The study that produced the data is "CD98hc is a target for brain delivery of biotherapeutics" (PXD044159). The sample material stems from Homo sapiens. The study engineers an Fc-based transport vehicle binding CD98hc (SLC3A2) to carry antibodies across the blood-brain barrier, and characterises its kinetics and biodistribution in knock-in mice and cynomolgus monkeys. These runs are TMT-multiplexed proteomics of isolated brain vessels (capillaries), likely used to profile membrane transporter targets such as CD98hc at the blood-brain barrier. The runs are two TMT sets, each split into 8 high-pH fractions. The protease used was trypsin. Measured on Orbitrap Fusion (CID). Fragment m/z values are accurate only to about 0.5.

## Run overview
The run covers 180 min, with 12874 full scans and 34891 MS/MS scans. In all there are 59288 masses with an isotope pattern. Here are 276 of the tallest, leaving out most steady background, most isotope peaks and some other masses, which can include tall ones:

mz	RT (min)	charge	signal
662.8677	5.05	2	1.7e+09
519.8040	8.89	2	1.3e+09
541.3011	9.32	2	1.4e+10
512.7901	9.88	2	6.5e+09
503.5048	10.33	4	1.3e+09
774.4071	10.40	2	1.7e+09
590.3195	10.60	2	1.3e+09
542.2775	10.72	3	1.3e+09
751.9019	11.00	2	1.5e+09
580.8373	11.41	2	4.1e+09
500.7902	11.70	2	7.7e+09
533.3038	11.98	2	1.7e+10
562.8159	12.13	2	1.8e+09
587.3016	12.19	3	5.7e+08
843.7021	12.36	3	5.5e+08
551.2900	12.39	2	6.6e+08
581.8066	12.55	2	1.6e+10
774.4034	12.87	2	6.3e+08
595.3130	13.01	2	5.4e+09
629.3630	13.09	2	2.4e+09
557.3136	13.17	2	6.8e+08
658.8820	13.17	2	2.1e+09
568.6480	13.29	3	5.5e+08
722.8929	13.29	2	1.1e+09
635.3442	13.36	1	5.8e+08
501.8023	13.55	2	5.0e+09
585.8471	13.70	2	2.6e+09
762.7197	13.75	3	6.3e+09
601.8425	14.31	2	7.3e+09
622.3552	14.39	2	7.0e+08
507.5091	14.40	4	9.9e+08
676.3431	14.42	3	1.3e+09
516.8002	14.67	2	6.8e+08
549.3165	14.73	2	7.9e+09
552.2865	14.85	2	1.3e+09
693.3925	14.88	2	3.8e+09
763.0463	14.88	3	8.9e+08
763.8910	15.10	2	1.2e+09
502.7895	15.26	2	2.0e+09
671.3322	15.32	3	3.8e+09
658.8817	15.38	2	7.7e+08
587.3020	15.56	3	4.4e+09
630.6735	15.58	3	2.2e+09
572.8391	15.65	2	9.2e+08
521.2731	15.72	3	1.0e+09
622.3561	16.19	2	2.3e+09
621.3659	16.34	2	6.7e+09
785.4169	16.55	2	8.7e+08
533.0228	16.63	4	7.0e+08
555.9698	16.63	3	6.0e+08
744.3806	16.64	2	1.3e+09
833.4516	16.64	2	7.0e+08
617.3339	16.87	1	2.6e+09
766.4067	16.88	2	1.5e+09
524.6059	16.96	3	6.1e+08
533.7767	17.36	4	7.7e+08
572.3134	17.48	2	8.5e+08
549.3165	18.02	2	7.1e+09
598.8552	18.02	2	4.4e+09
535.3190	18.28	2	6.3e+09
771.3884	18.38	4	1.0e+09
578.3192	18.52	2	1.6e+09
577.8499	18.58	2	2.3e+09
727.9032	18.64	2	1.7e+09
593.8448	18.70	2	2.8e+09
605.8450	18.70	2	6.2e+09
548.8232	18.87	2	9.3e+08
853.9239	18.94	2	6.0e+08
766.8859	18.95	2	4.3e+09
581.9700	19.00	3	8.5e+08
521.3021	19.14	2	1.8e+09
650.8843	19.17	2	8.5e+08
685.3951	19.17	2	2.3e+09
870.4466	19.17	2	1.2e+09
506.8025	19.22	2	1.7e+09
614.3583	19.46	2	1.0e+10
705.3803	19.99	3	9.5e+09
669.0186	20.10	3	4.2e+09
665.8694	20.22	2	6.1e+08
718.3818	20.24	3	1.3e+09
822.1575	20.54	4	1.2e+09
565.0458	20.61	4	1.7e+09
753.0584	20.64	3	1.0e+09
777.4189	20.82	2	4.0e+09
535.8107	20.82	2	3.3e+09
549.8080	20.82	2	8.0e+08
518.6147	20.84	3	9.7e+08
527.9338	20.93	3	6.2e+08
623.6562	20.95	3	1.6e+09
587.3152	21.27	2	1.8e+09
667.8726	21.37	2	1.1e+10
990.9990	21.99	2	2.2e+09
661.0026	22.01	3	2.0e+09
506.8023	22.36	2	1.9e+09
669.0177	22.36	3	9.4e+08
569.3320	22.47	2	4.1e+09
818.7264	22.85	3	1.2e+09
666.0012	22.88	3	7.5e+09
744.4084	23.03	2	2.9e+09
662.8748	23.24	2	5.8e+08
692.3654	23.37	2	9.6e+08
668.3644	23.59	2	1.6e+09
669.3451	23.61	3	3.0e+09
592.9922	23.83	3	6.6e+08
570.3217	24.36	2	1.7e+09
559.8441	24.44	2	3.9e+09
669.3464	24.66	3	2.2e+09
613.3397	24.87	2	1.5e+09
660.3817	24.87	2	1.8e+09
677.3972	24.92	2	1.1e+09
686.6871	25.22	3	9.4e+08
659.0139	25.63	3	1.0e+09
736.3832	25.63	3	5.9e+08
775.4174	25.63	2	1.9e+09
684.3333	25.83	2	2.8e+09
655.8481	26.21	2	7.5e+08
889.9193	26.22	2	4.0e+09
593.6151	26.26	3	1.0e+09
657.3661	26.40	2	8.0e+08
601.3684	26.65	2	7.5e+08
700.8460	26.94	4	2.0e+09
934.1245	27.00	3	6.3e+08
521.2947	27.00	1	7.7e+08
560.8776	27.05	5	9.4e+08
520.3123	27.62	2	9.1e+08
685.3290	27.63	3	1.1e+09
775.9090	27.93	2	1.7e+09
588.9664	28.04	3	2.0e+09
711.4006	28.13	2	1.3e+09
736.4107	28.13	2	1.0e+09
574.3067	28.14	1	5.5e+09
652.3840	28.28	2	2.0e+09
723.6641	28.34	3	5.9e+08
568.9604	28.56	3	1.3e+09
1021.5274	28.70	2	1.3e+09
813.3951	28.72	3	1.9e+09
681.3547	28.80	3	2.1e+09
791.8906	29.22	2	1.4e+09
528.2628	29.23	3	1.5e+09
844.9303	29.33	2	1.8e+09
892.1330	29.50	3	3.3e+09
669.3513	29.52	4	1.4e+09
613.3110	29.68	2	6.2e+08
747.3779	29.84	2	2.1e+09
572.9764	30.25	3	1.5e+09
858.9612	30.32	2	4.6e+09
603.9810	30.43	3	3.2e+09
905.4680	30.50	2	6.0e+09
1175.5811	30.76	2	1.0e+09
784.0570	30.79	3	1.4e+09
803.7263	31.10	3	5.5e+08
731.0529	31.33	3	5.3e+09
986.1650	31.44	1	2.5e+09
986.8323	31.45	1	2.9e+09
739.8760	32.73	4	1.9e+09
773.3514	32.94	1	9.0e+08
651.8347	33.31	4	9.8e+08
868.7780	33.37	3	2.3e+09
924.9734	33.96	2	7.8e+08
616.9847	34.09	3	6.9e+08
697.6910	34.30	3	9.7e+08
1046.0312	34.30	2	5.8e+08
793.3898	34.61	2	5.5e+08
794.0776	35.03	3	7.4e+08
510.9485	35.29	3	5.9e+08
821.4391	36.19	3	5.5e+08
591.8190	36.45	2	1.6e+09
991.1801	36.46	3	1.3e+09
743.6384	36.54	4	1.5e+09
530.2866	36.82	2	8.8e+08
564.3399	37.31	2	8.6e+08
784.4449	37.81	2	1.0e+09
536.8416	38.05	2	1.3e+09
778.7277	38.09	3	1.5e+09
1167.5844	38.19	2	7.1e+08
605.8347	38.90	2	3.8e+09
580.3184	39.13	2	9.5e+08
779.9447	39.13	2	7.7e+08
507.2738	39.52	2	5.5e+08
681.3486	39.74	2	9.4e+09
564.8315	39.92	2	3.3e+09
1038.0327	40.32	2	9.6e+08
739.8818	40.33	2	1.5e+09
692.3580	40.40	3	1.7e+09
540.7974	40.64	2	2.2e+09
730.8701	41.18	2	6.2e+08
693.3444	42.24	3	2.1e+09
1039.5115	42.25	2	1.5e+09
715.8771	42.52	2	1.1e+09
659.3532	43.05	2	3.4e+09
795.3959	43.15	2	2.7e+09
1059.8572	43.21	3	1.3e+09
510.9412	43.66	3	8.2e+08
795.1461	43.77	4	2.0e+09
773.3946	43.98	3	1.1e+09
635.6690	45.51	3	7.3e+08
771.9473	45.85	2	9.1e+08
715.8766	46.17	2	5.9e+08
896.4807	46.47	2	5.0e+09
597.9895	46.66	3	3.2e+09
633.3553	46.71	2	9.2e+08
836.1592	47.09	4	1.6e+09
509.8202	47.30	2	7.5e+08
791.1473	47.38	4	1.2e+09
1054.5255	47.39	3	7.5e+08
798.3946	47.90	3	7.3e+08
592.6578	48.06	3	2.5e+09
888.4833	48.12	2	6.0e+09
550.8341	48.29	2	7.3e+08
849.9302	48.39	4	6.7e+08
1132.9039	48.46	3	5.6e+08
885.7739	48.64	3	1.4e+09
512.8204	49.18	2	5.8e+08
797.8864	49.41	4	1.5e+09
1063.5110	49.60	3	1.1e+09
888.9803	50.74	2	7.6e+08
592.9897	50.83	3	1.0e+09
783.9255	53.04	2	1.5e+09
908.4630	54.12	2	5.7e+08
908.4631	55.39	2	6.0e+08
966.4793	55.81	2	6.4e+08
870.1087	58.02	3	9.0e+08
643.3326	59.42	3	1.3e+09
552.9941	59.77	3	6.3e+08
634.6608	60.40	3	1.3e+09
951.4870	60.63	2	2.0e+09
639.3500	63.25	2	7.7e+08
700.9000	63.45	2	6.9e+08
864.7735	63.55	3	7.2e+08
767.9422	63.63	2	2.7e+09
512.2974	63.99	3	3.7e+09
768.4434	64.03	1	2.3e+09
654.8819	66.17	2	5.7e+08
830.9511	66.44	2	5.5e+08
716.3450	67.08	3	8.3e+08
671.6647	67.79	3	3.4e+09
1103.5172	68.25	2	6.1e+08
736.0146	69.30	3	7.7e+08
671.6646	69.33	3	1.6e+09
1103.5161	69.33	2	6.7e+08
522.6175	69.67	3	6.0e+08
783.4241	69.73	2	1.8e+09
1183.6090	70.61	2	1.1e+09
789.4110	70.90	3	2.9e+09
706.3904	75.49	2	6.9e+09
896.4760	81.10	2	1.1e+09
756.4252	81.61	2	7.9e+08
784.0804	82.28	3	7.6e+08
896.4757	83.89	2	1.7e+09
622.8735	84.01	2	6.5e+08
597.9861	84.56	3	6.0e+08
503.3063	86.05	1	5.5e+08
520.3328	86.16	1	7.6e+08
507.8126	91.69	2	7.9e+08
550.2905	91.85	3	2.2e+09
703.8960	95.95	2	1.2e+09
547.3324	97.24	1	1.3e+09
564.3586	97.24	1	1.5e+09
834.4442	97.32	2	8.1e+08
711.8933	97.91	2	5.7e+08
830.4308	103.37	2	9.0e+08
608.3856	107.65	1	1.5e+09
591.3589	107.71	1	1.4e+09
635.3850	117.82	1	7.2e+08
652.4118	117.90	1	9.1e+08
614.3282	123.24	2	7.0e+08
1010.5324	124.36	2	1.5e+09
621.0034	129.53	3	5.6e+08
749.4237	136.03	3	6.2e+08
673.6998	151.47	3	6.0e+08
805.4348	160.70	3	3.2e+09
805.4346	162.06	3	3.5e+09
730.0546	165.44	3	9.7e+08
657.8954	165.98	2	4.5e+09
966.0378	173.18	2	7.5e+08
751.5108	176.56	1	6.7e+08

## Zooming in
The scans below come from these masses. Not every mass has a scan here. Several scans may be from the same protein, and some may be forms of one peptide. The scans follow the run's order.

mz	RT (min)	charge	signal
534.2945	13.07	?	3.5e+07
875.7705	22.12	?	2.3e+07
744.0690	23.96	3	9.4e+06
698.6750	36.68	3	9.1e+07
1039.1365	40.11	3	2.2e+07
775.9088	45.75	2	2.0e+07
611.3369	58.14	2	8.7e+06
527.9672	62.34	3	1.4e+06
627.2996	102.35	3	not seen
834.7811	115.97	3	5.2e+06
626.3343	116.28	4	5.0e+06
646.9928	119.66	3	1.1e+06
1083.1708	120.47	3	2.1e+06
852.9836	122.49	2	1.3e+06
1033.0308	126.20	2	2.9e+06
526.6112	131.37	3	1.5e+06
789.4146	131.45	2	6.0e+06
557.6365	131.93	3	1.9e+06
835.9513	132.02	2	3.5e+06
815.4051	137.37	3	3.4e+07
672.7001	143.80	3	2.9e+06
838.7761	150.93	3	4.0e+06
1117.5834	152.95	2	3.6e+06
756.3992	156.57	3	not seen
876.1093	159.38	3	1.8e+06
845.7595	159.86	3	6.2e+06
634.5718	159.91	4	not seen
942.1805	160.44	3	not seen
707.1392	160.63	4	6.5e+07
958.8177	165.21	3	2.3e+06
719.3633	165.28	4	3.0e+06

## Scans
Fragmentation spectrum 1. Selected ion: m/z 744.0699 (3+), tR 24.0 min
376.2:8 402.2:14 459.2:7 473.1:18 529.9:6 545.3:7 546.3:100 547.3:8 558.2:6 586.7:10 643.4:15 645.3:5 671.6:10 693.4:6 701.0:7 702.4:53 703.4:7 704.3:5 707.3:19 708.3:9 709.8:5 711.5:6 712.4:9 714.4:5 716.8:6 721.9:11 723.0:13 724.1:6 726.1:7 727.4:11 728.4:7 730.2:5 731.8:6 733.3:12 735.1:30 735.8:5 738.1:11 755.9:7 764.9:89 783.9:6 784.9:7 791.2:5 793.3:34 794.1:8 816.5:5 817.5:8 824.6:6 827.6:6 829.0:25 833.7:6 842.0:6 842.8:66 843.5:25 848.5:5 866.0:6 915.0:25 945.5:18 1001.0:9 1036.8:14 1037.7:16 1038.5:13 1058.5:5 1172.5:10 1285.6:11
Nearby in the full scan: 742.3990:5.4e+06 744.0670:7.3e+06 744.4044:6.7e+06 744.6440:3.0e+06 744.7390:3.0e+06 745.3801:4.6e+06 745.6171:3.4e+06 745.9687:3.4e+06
Peptide: none found

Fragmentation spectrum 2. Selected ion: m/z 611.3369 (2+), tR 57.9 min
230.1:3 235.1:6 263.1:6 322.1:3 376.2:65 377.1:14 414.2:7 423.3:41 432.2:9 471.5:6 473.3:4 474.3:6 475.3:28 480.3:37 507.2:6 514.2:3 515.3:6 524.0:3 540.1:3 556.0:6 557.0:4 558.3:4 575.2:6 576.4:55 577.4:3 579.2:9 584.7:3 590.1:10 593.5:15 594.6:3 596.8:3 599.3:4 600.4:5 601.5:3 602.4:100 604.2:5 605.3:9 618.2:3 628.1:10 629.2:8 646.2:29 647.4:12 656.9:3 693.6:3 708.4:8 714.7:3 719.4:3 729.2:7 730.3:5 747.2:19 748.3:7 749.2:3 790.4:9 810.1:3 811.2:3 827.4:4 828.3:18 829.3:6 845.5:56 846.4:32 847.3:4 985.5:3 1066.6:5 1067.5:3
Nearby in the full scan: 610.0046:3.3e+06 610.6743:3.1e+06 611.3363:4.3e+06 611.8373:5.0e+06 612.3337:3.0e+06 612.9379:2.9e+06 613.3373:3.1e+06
Peptide: DFNPTATVK(+229.16), 0.99
From: Hexokinase-1 (HK1, P19367)
Peak identities:
mz,ion
376.2,y1
475.3,y2
576.4,y3
647.4,y4
845.5,y6
423.3,y6^2+
480.3,y7^2+
263.1,b2
377.1,b3
474.3,b4
575.2,b5
646.2,b6
747.2,b7
558.3,y3-18
827.4,y6-18
628.1,b6-18
729.2,b7-18
828.3,b8-18
235.1,a2
618.2,a6
602.4,p-18^2+
577.4,y3 13C
748.3,b7 13C

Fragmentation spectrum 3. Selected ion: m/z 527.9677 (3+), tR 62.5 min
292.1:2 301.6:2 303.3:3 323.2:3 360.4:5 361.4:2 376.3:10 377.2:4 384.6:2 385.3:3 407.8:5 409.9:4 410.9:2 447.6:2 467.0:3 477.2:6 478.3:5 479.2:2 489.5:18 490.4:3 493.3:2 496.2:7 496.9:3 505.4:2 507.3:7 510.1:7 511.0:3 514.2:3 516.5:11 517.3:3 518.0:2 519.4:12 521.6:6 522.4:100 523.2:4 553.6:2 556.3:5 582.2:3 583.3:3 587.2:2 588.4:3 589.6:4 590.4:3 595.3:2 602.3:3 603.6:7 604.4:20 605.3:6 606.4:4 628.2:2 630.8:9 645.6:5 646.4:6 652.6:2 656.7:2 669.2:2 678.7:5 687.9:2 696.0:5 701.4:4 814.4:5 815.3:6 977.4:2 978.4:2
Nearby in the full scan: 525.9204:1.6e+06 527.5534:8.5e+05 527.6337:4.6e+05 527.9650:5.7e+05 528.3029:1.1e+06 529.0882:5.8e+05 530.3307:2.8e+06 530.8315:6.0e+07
Peptide: (+229.16)-AEAEALYQTK(+229.16), 0.90
From: Keratin, type II cytoskeletal 3 (KRT3, P12035) (or a close relative), a common contaminant
Peak identities:
mz,ion
376.3,y1
701.4,b5
814.4,b6
489.5,b7^2+
588.4,y3-17
522.4,p-18^3+

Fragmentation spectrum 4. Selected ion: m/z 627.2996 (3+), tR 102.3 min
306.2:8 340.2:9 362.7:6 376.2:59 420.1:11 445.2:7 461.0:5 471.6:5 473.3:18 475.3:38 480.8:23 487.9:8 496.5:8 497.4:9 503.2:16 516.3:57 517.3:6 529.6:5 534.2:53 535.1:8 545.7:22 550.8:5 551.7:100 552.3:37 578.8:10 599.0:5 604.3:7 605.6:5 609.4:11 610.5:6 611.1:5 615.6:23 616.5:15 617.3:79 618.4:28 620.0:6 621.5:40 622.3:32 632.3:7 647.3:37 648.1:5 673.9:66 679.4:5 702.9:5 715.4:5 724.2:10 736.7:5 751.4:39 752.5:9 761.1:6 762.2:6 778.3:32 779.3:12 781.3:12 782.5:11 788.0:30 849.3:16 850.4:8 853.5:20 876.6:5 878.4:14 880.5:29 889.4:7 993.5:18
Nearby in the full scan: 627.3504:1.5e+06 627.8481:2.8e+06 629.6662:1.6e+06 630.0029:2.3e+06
Peptide: (+229.16)-AEDASGEAAAMLNNMR, 0.99
From: Solute carrier family 12 member 5 (SLC12A5, Q9H2X9)
Peak identities:
mz,ion
306.2,y2
420.1,y3
534.2,y4
647.3,y5
778.3,y6
849.3,y7
889.4,b7
480.8,b8^2+
516.3,b9^2+
551.7,b10^2+
617.3,b11^2+
673.9,b12^2+
788.0,b14^2+
853.5,b15^2+
781.3,y15-18^2+
621.5,p-18^3+
535.1,y4 13C
648.1,y5 13C
779.3,y6 13C
850.4,y7 13C

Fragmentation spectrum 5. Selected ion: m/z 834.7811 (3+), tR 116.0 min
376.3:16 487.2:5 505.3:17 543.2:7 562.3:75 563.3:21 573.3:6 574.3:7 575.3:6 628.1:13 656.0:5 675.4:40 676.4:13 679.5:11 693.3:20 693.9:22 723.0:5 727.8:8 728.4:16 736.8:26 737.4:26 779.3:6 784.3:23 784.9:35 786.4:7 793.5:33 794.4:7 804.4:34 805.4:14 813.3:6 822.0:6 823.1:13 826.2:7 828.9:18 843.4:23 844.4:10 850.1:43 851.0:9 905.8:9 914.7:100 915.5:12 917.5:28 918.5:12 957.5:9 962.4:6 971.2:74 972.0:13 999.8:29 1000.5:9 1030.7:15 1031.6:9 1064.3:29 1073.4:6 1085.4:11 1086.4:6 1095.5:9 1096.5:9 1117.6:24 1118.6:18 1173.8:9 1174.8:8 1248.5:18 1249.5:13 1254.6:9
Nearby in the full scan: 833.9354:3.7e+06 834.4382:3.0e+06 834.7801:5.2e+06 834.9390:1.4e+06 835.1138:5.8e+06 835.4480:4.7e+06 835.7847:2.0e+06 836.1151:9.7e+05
Peptide: (+229.16)-QEQIDNQYHSLLELGEK(+229.16), 0.99
From: a variant or close relative of Spectrin alpha chain, non-erythrocytic 1 (SPTAN1, Q13813)
Peak identities:
mz,ion
376.3,y1
505.3,y2
562.3,y3
675.4,y4
804.4,y5
917.5,y6
1030.7,y7
1117.6,y8
1254.6,y9
628.1,y9^2+
728.4,b4
843.4,b5
957.5,b6
1085.4,b7
543.2,b7^2+
1248.5,b8
693.3,b9^2+
736.8,b10^2+
793.5,b11^2+
850.1,b12^2+
914.7,b13^2+
971.2,b14^2+
786.4,y5-18
784.3,b11-18^2+
1064.3,b16^2+ or y16-18^2+
828.9,p-18^3+
563.3,y3 13C
676.4,y4 13C
805.4,y5 13C
844.4,b5 13C
918.5,y6 13C
1031.6,y7 13C
1086.4,b7 13C
1118.6,y8 13C
1249.5,b8 13C

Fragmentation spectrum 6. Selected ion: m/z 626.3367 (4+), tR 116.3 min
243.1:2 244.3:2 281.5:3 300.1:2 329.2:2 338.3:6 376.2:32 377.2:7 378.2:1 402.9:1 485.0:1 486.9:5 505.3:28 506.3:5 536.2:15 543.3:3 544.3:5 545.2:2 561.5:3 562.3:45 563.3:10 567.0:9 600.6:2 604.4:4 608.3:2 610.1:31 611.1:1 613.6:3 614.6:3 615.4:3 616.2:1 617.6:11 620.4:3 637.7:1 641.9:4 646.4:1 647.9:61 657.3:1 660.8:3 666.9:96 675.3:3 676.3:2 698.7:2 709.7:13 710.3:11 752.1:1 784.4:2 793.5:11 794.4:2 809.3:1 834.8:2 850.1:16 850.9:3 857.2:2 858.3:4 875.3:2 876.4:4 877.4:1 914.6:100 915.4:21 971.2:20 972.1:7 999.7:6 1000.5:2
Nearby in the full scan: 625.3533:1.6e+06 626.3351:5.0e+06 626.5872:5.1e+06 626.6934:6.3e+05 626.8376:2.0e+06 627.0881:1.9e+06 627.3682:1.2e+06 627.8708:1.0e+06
The same neutral mass as scan 5, at another charge and at about the same time. Recurring here: that scan's b11^2+, b12^2+, b13^2+, b14^2+, y1, y2, y3 and y4.
Peptide: (+229.16)-QEQIDNQYHSLLELGEK(+229.16), 0.99
From: a variant or close relative of Spectrin alpha chain, non-erythrocytic 1 (SPTAN1, Q13813)
Peak identities:
mz,ion
376.2,y1
505.3,y2
562.3,y3
675.3,y4
338.3,y4^2+
709.7,y10^2+
615.4,b3
793.5,b11^2+
850.1,b12^2+
914.6,b13^2+
971.2,b14^2+
544.3,y3-18
710.3,b4-18
377.2,y1 13C
506.3,y2 13C
545.2,y3-18 13C
563.3,y3 13C
676.3,y4 13C

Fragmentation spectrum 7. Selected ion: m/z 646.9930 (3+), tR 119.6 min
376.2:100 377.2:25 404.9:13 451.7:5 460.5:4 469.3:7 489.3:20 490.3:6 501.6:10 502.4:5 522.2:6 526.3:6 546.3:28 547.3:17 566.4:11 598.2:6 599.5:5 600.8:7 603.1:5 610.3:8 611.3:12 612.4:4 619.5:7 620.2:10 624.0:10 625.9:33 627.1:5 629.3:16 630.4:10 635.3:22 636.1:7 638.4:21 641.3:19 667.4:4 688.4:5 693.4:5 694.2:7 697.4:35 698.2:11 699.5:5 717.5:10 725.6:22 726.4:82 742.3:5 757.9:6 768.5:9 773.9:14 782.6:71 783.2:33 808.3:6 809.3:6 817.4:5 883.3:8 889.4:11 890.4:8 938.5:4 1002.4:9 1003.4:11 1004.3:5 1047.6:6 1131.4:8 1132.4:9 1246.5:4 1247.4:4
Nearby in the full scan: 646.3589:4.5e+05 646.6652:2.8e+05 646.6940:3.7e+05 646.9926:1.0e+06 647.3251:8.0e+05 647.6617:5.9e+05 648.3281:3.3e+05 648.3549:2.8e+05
Peptide: (+229.16)-DM(+15.99)YSFLEDM(+15.99)GLK(+229.16), 0.99
From: Alpha-2-macroglobulin (A2M, P01023)
Peak identities:
mz,ion
376.2,y1
489.3,y2
546.3,y3
693.4,y4
808.3,y5
404.9,y5^2+
469.3,y6^2+
742.3,b4
889.4,b5
1002.4,b6
501.6,b6^2+
1131.4,b7
566.4,b7^2+
1246.5,b8
624.0,b8^2+
697.4,b9^2+
725.6,b10^2+
782.6,b11^2+
688.4,b9-18^2+
641.3,p-18^3+
377.2,y1 13C
490.3,y2 13C
890.4,b5 13C

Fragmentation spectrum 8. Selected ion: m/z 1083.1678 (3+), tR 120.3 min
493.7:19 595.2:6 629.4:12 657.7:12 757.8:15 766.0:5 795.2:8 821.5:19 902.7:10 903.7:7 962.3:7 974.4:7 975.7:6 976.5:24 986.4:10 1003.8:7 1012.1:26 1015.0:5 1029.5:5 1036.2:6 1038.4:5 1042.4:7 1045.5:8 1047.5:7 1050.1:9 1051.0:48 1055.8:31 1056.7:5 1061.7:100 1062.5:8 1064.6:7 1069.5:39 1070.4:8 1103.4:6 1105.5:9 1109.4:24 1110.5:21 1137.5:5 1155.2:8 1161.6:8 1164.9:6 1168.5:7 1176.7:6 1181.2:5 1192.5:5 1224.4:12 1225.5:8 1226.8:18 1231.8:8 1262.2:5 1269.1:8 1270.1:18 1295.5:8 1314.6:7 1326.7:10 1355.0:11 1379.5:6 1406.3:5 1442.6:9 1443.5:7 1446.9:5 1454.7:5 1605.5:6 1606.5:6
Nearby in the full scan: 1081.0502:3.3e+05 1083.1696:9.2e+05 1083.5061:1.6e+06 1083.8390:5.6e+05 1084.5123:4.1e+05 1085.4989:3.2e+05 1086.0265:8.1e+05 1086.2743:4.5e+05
Peptide: (+229.16)-RQDLEDSLQAQQYFADANEAESWM(+15.99)R isolated at M+1, 0.90
From: Spectrin alpha chain, non-erythrocytic 1 (SPTAN1, Q13813)
Peak identities:
mz,ion
595.2,y4
795.2,y6
1038.4,y8
1109.4,y9
1224.4,y10
1295.5,y11
1442.6,y12
1605.5,y13
629.4,b3
986.4,b6
493.7,b6^2+
1314.6,b9
657.7,b9^2+
757.8,b11^2+
821.5,b12^2+
902.7,b13^2+
976.5,b14^2+
1012.1,b15^2+
1069.5,b16^2+
1105.5,b17^2+
1226.8,b19^2+
1262.2,b20^2+
1326.7,b21^2+
1168.5,b8-18
1045.5,a7
1225.5,y10 13C
1443.5,y12 13C
1606.5,y13 13C

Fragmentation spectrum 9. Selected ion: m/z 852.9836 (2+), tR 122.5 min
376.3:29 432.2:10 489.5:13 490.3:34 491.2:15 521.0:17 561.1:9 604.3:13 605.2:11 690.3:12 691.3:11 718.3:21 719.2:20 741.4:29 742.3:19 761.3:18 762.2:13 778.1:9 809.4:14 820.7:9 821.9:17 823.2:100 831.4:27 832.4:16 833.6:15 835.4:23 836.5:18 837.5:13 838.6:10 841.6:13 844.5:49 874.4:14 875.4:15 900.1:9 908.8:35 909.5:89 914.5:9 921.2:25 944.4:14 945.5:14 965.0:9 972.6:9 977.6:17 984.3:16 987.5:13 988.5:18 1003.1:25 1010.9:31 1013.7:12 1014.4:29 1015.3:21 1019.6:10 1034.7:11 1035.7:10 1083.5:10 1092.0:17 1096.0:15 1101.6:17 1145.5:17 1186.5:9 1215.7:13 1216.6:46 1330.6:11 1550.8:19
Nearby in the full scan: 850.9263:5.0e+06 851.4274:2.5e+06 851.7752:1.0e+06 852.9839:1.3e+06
Peptide: (+229.16)-AMEEALILDNK(+229.16), 0.99
From: Spectrin alpha chain, non-erythrocytic 1 (SPTAN1, Q13813)
Peak identities:
mz,ion
376.3,y1
490.3,y2
605.2,y3
718.3,y4
831.4,y5
432.2,b2
561.1,b3
690.3,b4
761.3,b5
874.4,b6
987.5,b7
1215.7,b9
491.2,y2 13C
832.4,y5 13C

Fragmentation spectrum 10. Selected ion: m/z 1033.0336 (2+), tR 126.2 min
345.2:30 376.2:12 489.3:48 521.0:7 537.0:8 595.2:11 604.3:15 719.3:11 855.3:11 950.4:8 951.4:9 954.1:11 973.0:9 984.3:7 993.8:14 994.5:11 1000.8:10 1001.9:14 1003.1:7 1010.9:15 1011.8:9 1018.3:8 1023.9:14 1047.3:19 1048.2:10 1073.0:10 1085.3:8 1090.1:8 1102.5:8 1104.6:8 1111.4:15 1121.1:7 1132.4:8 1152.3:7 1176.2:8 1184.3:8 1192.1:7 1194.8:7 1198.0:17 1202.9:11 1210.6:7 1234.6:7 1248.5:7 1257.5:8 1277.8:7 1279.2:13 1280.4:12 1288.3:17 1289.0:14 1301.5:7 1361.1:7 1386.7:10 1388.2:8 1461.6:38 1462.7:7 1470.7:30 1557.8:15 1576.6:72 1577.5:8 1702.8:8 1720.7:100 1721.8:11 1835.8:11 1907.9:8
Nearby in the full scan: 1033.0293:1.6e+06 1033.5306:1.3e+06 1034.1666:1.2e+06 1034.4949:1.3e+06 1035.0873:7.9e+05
Peptide: (+229.16)-N(+0.98)YSPYYNTIDDLK(+229.16), 0.98
From: Keratin, type I cytoskeletal 9 (KRT9, P35527) (or a close relative), a common contaminant
Peak identities:
mz,ion
376.2,y1
489.3,y2
604.3,y3
719.3,y4
1210.6,y8
1470.7,y10
1557.8,y11
1720.7,y12
345.2,b1
595.2,b3
855.3,b5
1018.3,b6
1132.4,b7
1461.6,b10
1576.6,b11
1702.8,y12-18
1023.9,p-18^2+
1462.7,b10 13C
1577.5,b11 13C
1721.8,y12 13C

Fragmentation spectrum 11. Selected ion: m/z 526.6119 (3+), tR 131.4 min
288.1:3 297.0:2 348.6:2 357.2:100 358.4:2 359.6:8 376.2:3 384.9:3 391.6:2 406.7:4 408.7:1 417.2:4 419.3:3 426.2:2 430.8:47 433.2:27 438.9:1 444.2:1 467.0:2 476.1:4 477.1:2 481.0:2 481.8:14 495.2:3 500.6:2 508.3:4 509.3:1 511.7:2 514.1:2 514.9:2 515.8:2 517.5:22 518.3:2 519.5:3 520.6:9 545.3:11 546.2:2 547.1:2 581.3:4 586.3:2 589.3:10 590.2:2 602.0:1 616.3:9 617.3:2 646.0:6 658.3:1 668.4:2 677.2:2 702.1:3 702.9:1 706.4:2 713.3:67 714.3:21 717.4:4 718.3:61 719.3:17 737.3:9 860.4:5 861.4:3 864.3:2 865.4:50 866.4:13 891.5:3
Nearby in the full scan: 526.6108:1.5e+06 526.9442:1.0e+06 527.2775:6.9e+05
Peptide: (+229.16)-DMLEFPAQELR, 0.99
From: Transcription elongation factor SPT5 (SUPT5H, O00267)
Peak identities:
mz,ion
288.1,y2
417.2,y3
545.3,y4
616.3,y5
713.3,y6
357.2,y6^2+
860.4,y7
430.8,y7^2+
495.2,y8^2+
476.1,b2
589.3,b3
718.3,b4
865.4,b5
433.2,b5^2+
481.8,b6^2+
517.5,b7^2+
581.3,b8^2+
646.0,b9^2+
508.3,b7-18^2+
520.6,p-18^3+
546.2,y4 13C
590.2,b3 13C
617.3,y5 13C
714.3,y6 13C
719.3,b4 13C
861.4,y7 13C
866.4,b5 13C

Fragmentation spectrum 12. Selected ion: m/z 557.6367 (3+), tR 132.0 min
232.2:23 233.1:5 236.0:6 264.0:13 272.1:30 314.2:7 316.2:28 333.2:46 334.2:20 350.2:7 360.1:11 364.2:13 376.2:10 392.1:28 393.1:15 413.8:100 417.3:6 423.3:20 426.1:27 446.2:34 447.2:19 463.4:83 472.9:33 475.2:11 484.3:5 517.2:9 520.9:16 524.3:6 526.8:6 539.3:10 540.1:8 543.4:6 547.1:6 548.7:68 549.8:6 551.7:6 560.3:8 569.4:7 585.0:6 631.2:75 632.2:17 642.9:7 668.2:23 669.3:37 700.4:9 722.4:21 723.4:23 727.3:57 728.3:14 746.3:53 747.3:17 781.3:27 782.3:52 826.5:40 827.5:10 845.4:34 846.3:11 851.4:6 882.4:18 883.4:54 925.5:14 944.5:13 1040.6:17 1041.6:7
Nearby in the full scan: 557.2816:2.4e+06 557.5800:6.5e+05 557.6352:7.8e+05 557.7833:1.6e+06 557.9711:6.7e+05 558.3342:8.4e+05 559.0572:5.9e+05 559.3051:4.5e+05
Peptide: (+229.16)-GTEPIVVDPFDPR, 0.99
From: E3 ubiquitin-protein ligase CBL (CBL, P22681)
Peak identities:
mz,ion
272.1,y2
631.2,y5
316.2,y5^2+
746.3,y6
845.4,y7
423.3,y7^2+
944.5,y8
472.9,y8^2+
517.2,b3
727.3,b5
826.5,b6
413.8,b6^2+
925.5,b7
463.4,b7^2+
1040.6,b8
520.9,b8^2+
700.4,b11^2+
560.3,b9-18^2+
360.1,a2
551.7,p-18^3+
632.2,y5 13C
728.3,b5 13C
747.3,y6 13C
827.5,b6 13C
846.3,y7 13C
1041.6,b8 13C

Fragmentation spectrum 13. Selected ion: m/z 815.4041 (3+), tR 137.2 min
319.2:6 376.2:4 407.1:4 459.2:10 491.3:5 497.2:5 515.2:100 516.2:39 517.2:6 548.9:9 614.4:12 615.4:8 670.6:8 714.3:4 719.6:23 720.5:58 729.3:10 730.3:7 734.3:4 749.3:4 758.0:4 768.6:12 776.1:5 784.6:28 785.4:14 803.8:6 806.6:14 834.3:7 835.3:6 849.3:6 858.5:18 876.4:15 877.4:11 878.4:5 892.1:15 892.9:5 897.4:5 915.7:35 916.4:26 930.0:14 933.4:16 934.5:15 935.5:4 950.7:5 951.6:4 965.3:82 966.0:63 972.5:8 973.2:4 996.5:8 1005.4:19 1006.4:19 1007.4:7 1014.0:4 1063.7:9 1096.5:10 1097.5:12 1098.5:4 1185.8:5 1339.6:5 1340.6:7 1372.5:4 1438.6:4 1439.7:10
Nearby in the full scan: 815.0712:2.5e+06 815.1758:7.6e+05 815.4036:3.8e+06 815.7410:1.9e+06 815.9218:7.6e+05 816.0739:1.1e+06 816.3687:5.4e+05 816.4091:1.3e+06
Peptide: (+229.16)-TQPYDVYDQ(+0.98)VEFDVPVGSR, 0.75 or (+229.16)-TQPYDVYDQVEFDVPVGSR isolated at M+1, 0.10
From: NADH dehydrogenase [ubiquinone] iron-sulfur protein 2, mitochondrial (NDUFS2, O75306)
Peak identities, assuming the first:
mz,ion
319.2,y3
515.2,y5
614.4,y6
729.3,y7
876.4,y8
1005.4,y9
459.2,b2
834.3,b5
933.4,b6
1096.5,b7
548.9,b7^2+
1340.6,b9
1439.7,b10
720.5,b10^2+
915.7,b13^2+
965.3,b14^2+
1014.0,b15^2+
1063.7,b16^2+
497.2,y5-18
858.5,b12^2+ or y8-18
516.2,y5 13C

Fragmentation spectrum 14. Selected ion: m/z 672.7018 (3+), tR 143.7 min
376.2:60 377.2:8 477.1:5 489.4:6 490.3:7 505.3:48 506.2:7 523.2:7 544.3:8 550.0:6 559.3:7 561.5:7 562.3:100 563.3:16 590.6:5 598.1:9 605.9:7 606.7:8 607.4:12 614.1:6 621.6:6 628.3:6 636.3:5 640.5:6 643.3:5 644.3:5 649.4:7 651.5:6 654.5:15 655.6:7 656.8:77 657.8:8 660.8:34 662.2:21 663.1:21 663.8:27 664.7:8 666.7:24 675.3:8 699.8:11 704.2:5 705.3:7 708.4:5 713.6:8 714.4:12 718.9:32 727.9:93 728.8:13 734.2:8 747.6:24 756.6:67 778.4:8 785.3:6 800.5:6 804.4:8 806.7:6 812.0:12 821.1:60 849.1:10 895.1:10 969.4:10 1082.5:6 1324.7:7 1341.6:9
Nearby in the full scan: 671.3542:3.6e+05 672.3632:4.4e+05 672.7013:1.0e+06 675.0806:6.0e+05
Peptide: QVEELYHSLLELGEK(+229.16), 0.99
From: Spectrin alpha chain, non-erythrocytic 1 (SPTAN1, Q13813)
Peak identities:
mz,ion
376.2,y1
505.3,y2
562.3,y3
675.3,y4
804.4,y5
559.3,y8^2+
895.1,y13^2+
606.7,b10^2+
1341.6,b11
727.9,b12^2+
756.6,b13^2+
821.1,b14^2+
544.3,y3-18
969.4,b8-17
1082.5,b9-17
718.9,b12-18^2+
747.6,b13-18^2+
812.0,b14-18^2+
666.7,p-18^3+
377.2,y1 13C
506.2,y2 13C
563.3,y3 13C

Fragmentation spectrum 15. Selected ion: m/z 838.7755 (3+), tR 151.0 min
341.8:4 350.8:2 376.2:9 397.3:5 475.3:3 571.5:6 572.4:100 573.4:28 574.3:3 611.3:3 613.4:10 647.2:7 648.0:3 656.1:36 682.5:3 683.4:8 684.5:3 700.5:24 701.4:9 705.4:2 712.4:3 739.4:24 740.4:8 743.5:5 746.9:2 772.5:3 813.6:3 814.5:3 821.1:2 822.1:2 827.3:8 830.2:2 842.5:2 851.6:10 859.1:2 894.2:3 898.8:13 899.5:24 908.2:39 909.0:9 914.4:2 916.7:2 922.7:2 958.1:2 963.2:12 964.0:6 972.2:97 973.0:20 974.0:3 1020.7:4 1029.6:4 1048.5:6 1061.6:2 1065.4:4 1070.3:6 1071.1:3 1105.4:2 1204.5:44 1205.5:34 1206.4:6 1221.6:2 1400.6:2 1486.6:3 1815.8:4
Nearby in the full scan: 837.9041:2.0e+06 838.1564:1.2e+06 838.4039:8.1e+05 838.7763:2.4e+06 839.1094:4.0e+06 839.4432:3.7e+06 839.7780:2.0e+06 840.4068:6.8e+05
Peptide: DNDFIYHEAVPALDTLQPVK(+229.16), 0.99
From: Tyrosine-protein phosphatase non-receptor type 23 (PTPN23, Q9H3S7)
Peak identities:
mz,ion
376.2,y1
475.3,y2
572.4,y3
700.5,y4
350.8,y4^2+
813.6,y5
1029.6,y7
656.1,y10^2+
705.4,y11^2+
1105.4,b9
1204.5,b10
743.5,b13^2+
851.6,b15^2+
908.2,b16^2+
972.2,b17^2+
1020.7,b18^2+
1070.3,b19^2+
682.5,y4-18
683.4,y4-17
842.5,b15-18^2+
898.8,b16-18^2+
963.2,b17-18^2+
573.4,y3 13C
684.5,y4-17 13C
701.4,y4 13C
1205.5,b10 13C

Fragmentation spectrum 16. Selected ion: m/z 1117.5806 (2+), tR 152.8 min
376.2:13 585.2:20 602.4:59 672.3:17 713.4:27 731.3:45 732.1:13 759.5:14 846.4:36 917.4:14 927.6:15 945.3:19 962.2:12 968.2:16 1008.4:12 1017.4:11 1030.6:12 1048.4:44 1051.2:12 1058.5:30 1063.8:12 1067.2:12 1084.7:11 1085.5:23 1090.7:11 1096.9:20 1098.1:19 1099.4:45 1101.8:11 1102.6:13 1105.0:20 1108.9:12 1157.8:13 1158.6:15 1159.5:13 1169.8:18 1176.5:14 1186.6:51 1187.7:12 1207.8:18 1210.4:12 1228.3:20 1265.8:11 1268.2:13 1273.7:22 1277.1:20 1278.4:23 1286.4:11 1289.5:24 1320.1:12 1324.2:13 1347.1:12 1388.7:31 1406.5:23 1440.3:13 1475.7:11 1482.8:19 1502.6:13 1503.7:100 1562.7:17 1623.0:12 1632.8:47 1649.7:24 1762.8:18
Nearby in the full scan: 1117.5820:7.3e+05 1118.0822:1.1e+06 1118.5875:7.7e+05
Peptide: (+229.16)-ELLSSWLQSDDEPEK(+229.16), 0.99
From: Inter-alpha-trypsin inhibitor heavy chain H5 (ITIH5, Q86UX2)
Peak identities:
mz,ion
376.2,y1
602.4,y3
731.3,y4
846.4,y5
1048.4,y7
1176.5,y8
1289.5,y9
1475.7,y10
1562.7,y11
1649.7,y12
1762.8,y13
585.2,b3
672.3,b4
759.5,b5
1058.5,b7
1186.6,b8
1273.7,b9
1388.7,b10
1503.7,b11
1632.8,b12
713.4,y4-18
917.4,a6
1030.6,a7
1158.6,a8
732.1,y4 13C
1187.7,b8 13C

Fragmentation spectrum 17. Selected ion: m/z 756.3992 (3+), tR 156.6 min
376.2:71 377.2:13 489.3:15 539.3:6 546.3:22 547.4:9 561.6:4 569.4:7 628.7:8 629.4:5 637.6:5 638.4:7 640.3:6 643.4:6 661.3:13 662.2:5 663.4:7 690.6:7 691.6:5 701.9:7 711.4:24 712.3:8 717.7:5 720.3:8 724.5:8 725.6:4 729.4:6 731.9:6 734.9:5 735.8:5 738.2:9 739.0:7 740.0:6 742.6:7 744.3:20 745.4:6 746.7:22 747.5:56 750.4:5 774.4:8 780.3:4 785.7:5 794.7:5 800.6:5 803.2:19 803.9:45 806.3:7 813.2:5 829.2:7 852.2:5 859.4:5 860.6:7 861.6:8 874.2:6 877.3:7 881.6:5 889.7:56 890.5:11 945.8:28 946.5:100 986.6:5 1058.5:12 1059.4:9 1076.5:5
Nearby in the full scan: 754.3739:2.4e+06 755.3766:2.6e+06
Peptide: (+229.16)-QLDDEEVSEFALDGLK(+229.16) isolated at M+1, 0.75 or (+229.16)-Q(+0.98)LDDEEVSEFALDGLK(+229.16), 0.15
Deamidation and a 13C precursor both add about 1 Da.
From: Stalled ribosome sensor GCN1 (GCN1, Q92616)
Peak identities, assuming the first:
mz,ion
376.2,y1
489.3,y2
546.3,y3
661.3,y4
774.4,y5
1058.5,b7
711.4,b10^2+
746.7,b11^2+
803.9,b12^2+
889.7,b14^2+
643.4,y4-18
377.2,y1 13C
547.4,y3 13C
662.2,y4 13C
1059.4,b7 13C

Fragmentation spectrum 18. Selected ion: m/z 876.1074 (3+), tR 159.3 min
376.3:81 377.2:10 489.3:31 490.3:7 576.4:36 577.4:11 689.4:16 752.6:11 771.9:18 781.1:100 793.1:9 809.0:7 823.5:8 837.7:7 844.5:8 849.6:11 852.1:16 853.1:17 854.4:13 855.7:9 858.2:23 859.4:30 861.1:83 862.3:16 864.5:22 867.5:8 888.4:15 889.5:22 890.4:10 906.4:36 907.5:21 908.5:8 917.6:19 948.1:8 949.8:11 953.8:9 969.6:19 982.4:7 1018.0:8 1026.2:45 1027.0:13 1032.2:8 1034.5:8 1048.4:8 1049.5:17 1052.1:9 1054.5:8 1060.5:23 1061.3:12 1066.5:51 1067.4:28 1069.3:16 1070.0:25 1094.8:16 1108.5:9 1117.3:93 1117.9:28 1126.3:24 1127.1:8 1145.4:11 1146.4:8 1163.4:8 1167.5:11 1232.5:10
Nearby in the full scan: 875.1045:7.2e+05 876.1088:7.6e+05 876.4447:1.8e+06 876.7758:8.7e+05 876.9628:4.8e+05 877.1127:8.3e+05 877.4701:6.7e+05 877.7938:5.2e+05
Peptide: ETTFNSLLC(+57.02)PSGGEVSEELSLK(+229.16), 0.90
From: Alpha-2-macroglobulin (A2M, P01023)
Peak identities:
mz,ion
376.3,y1
489.3,y2
576.4,y3
1034.5,y7
781.1,y13^2+
861.1,y14^2+
917.6,y15^2+
906.4,b8
1066.5,b9
969.6,b18^2+
1026.2,b19^2+
1070.0,b20^2+
1126.3,b21^2+
852.1,y14-18^2+
888.4,b8-18
1048.4,b9-18
1060.5,b20-18^2+
1117.3,b21-18^2+
689.4,y4 or y11^2+
377.2,y1 13C
490.3,y2 13C
577.4,y3 13C
907.5,b8 13C
1067.4,b9 13C

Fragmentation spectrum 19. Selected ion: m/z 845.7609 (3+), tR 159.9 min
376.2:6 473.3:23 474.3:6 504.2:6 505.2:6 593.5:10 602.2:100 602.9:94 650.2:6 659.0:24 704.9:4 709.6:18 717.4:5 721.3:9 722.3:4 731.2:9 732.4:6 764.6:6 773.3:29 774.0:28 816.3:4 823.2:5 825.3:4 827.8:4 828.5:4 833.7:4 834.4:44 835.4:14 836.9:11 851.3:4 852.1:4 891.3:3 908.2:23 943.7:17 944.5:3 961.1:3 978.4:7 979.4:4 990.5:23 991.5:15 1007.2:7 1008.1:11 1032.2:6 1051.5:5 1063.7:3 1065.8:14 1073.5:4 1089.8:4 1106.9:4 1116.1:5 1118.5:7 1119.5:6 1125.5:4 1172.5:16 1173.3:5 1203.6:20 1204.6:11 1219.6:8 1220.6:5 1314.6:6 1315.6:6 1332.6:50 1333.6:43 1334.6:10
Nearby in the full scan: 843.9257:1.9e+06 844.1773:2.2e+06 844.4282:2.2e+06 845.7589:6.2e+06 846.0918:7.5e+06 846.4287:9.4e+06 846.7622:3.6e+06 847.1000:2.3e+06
Peptide: EEFPFALGVQTLPQTC(+57.02)DEPK(+229.16), 0.99
From: Alpha-2-macroglobulin (A2M, P01023)
Peak identities:
mz,ion
376.2,y1
473.3,y2
717.4,y4
978.4,y6
1203.6,y8
659.0,y9^2+
709.6,y10^2+
773.3,y11^2+
908.2,y14^2+
943.7,y15^2+
1065.8,y17^2+
650.2,b5
721.3,b6
834.4,b7
891.3,b8
990.5,b9
1118.5,b10
1219.6,b11
1332.6,b12
1008.1,y16-18^2+
816.3,b7-18
1314.6,b12-18
1315.6,b12-17
602.2,y3 or y8^2+
474.3,y2 13C
722.3,b6 13C
835.4,b7 13C
979.4,y6 13C
991.5,b9 13C
1119.5,b10 13C
1204.6,y8 13C
1220.6,b11 13C
1333.6,b12 13C

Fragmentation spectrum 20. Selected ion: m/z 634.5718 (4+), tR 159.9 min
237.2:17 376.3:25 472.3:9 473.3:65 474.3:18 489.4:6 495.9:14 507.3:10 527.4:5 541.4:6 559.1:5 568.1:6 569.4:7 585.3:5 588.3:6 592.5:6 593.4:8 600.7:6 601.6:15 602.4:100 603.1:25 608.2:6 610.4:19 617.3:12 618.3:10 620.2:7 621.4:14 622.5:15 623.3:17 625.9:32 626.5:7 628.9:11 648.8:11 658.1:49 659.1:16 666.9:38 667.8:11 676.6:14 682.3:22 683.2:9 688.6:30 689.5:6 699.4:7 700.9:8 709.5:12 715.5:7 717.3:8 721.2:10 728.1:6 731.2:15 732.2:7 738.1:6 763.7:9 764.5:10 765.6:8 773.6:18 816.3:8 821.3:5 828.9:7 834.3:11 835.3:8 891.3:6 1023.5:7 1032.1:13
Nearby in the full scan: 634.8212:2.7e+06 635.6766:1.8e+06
The same neutral mass as scan 19, at another charge and at about the same time. Recurring here: scan 19's b6, b7, b8, y1, y2, y4, y10^2+ and y11^2+.
Peptide: EEFPFALGVQTLPQTC(+57.02)DEPK(+229.16), 0.99
From: Alpha-2-macroglobulin (A2M, P01023)
Peak identities:
mz,ion
376.3,y1
473.3,y2
237.2,y2^2+
602.4,y3
717.3,y4
709.5,y10^2+
773.6,y11^2+
721.2,b6
834.3,b7
891.3,b8
495.9,b9^2+
610.4,b11^2+
666.9,b12^2+
715.5,b13^2+
1032.1,b18^2+
585.3,y3-17
699.4,y4-18
816.3,b7-18
658.1,b12-18^2+
474.3,y2 13C

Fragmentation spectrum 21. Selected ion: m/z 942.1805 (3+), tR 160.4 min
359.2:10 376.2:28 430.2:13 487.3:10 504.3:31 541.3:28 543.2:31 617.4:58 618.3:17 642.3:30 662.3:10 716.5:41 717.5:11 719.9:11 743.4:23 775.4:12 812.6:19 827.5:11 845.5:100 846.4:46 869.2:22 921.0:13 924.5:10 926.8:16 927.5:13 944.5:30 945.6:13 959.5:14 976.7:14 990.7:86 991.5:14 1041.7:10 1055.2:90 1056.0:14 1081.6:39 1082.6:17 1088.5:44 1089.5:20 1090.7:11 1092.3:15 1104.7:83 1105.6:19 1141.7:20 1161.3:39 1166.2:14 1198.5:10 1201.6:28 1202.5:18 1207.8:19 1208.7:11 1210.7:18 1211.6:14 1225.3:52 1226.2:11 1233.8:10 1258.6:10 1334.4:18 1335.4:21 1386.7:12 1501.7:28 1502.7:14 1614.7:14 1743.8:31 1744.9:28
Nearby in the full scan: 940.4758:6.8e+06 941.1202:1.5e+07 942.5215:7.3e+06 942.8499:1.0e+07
Peptide: (+229.16)-EAIVTSEELGQDLEHVEVLQK(+229.16), 0.99
From: Spectrin alpha chain, non-erythrocytic 1 (SPTAN1, Q13813)
Peak identities:
mz,ion
376.2,y1
504.3,y2
617.4,y3
716.5,y4
845.5,y5
944.5,y6
1081.6,y7
541.3,y7^2+
1210.7,y8
662.3,y9^2+
719.9,y10^2+
812.6,y12^2+
869.2,y13^2+
1041.7,y16^2+
1092.3,y17^2+
1141.7,y18^2+
1198.5,y19^2+
1233.8,y20^2+
359.2,b1
430.2,b2
543.2,b3
642.3,b4
743.4,b5
959.5,b7
1088.5,b8
1201.6,b9
1258.6,b10
1386.7,b11
1501.7,b12
1614.7,b13
1743.8,b14
990.7,b16^2+
1055.2,b17^2+
1104.7,b18^2+
1161.3,b19^2+
1225.3,b20^2+
487.3,y2-17
827.5,y5-18
924.5,y14-18^2+
618.3,y3 13C
717.5,y4 13C
846.4,y5 13C
945.6,y6 13C
1082.6,y7 13C
1089.5,b8 13C
1202.5,b9 13C
1211.6,y8 13C
1502.7,b12 13C
1744.9,b14 13C

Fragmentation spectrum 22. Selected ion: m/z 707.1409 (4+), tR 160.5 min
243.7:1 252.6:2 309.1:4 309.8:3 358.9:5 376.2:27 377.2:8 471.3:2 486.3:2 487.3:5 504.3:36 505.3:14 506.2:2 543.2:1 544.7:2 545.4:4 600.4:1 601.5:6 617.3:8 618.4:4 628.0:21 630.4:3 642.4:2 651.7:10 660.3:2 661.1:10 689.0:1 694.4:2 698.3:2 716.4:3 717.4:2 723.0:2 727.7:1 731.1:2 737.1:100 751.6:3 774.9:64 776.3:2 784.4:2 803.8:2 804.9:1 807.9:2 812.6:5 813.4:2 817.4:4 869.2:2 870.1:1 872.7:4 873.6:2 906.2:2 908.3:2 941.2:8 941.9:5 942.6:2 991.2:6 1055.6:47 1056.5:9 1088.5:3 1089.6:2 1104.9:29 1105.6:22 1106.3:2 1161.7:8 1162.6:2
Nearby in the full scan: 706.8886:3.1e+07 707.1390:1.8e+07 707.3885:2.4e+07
Peptide: (+229.16)-EAIVTSEELGQDLEHVEVLQK(+229.16) isolated at M+1, 0.40 or (+229.16)-EAIVTSEELGQ(+0.98)DLEHVEVLQK(+229.16), 0.30
Deamidation and a 13C precursor both add about 1 Da.
From: Spectrin alpha chain, non-erythrocytic 1 (SPTAN1, Q13813), if the peptide is right
Peak identities, assuming the first:
mz,ion
376.2,y1
504.3,y2
617.3,y3
309.1,y3^2+
716.4,y4
812.6,y12^2+
1088.5,b8
751.6,b12^2+
807.9,b13^2+
872.7,b14^2+
941.2,b15^2+
1104.9,b18^2+
487.3,y2-17
774.9,y11-18^2+
377.2,y1 13C
505.3,y2 13C
618.4,y3 13C
717.4,y4 13C

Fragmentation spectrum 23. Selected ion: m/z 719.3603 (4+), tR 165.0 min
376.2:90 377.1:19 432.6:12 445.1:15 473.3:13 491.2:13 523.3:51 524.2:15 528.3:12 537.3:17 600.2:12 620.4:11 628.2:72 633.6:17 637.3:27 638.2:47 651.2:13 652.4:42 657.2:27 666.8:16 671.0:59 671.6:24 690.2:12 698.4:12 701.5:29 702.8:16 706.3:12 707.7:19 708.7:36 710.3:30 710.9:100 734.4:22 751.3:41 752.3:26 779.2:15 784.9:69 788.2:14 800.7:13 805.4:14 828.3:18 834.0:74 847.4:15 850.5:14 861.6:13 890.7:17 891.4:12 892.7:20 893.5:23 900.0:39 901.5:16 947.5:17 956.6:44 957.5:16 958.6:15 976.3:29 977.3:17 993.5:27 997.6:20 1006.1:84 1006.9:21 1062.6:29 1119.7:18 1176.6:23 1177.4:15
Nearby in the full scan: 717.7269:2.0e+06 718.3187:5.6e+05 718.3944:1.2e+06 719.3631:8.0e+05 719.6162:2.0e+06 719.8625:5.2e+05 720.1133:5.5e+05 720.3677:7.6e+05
Peptide: IYSHDGTDSPPDADEVVIVLNNFK(+229.16), 0.99
From: UDP-glucose:glycoprotein glucosyltransferase 1 (UGGT1, Q9NYU2)
Peak identities:
mz,ion
376.2,y1
523.3,y2
637.3,y3
751.3,y4
901.5,y14^2+
993.5,y16^2+
445.1,b8^2+
976.3,b9
537.3,b10^2+
800.7,b15^2+
850.5,b16^2+
900.0,b17^2+
956.6,b18^2+
1006.1,b19^2+
1062.6,b20^2+
1119.7,b21^2+
1176.6,b22^2+
734.4,y4-17
847.4,y5-17
947.5,b18-18^2+
377.1,y1 13C
524.2,y2 13C
752.3,y4 13C
977.3,b9 13C

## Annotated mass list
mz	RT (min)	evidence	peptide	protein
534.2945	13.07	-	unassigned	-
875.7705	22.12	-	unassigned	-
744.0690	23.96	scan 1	unassigned	-
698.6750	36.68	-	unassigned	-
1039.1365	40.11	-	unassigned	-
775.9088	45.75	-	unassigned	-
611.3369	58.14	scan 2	DFNPTATVK(+229.16)	HK1
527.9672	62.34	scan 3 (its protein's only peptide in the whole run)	(+229.16)-AEAEALYQTK(+229.16)	KRT3 (or a close relative), a contaminant (rests on one peptide)
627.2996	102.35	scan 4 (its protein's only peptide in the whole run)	(+229.16)-AEDASGEAAAMLNNMR	SLC12A5 (rests on one peptide)
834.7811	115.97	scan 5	(+229.16)-QEQIDNQYHSLLELGEK(+229.16)	a variant or close relative of SPTAN1
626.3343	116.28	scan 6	(+229.16)-QEQIDNQYHSLLELGEK(+229.16)	a variant or close relative of SPTAN1
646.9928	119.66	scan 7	(+229.16)-DM(+15.99)YSFLEDM(+15.99)GLK(+229.16)	A2M
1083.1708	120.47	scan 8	(+229.16)-RQDLEDSLQAQQYFADANEAESWM(+15.99)R isolated at M+1	SPTAN1
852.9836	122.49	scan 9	(+229.16)-AMEEALILDNK(+229.16)	SPTAN1
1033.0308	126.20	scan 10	(+229.16)-N(+0.98)YSPYYNTIDDLK(+229.16)	KRT9 (or a close relative), a contaminant
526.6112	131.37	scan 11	(+229.16)-DMLEFPAQELR	SUPT5H
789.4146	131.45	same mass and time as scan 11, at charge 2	(+229.16)-DMLEFPAQELR	SUPT5H
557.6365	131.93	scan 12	(+229.16)-GTEPIVVDPFDPR	CBL
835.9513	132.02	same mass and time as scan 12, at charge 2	(+229.16)-GTEPIVVDPFDPR	CBL
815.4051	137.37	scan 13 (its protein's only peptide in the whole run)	(+229.16)-TQPYDVYDQ(+0.98)VEFDVPVGSR (modification uncertain)	NDUFS2 (rests on one peptide)
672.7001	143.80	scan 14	QVEELYHSLLELGEK(+229.16)	SPTAN1
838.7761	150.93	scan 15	DNDFIYHEAVPALDTLQPVK(+229.16)	PTPN23
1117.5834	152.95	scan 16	(+229.16)-ELLSSWLQSDDEPEK(+229.16)	ITIH5
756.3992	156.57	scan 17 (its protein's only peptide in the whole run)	(+229.16)-QLDDEEVSEFALDGLK(+229.16) isolated at M+1 (uncertain)	GCN1 (rests on one peptide)
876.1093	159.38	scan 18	ETTFNSLLC(+57.02)PSGGEVSEELSLK(+229.16)	A2M
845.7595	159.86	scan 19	EEFPFALGVQTLPQTC(+57.02)DEPK(+229.16)	A2M
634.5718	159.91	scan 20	EEFPFALGVQTLPQTC(+57.02)DEPK(+229.16)	A2M
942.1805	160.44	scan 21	(+229.16)-EAIVTSEELGQDLEHVEVLQK(+229.16)	SPTAN1
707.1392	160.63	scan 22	(+229.16)-EAIVTSEELGQDLEHVEVLQK(+229.16) isolated at M+1 (only a guess)	SPTAN1, if the peptide is right
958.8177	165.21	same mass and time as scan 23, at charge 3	IYSHDGTDSPPDADEVVIVLNNFK(+229.16)	UGGT1
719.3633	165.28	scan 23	IYSHDGTDSPPDADEVVIVLNNFK(+229.16)	UGGT1

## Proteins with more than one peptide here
- Scans 5, 6, 8, 9, 14 and 21: 5 peptides of Spectrin alpha chain, non-erythrocytic 1 (SPTAN1, Q13813) or of its close relatives. Scan 22 may belong here too.
- Scans 7, 18, 19 and 20: 3 peptides of Alpha-2-macroglobulin (A2M, P01023). These scans cover residues 665-676, 913-934 and 1337-1356 of its 1474 residues.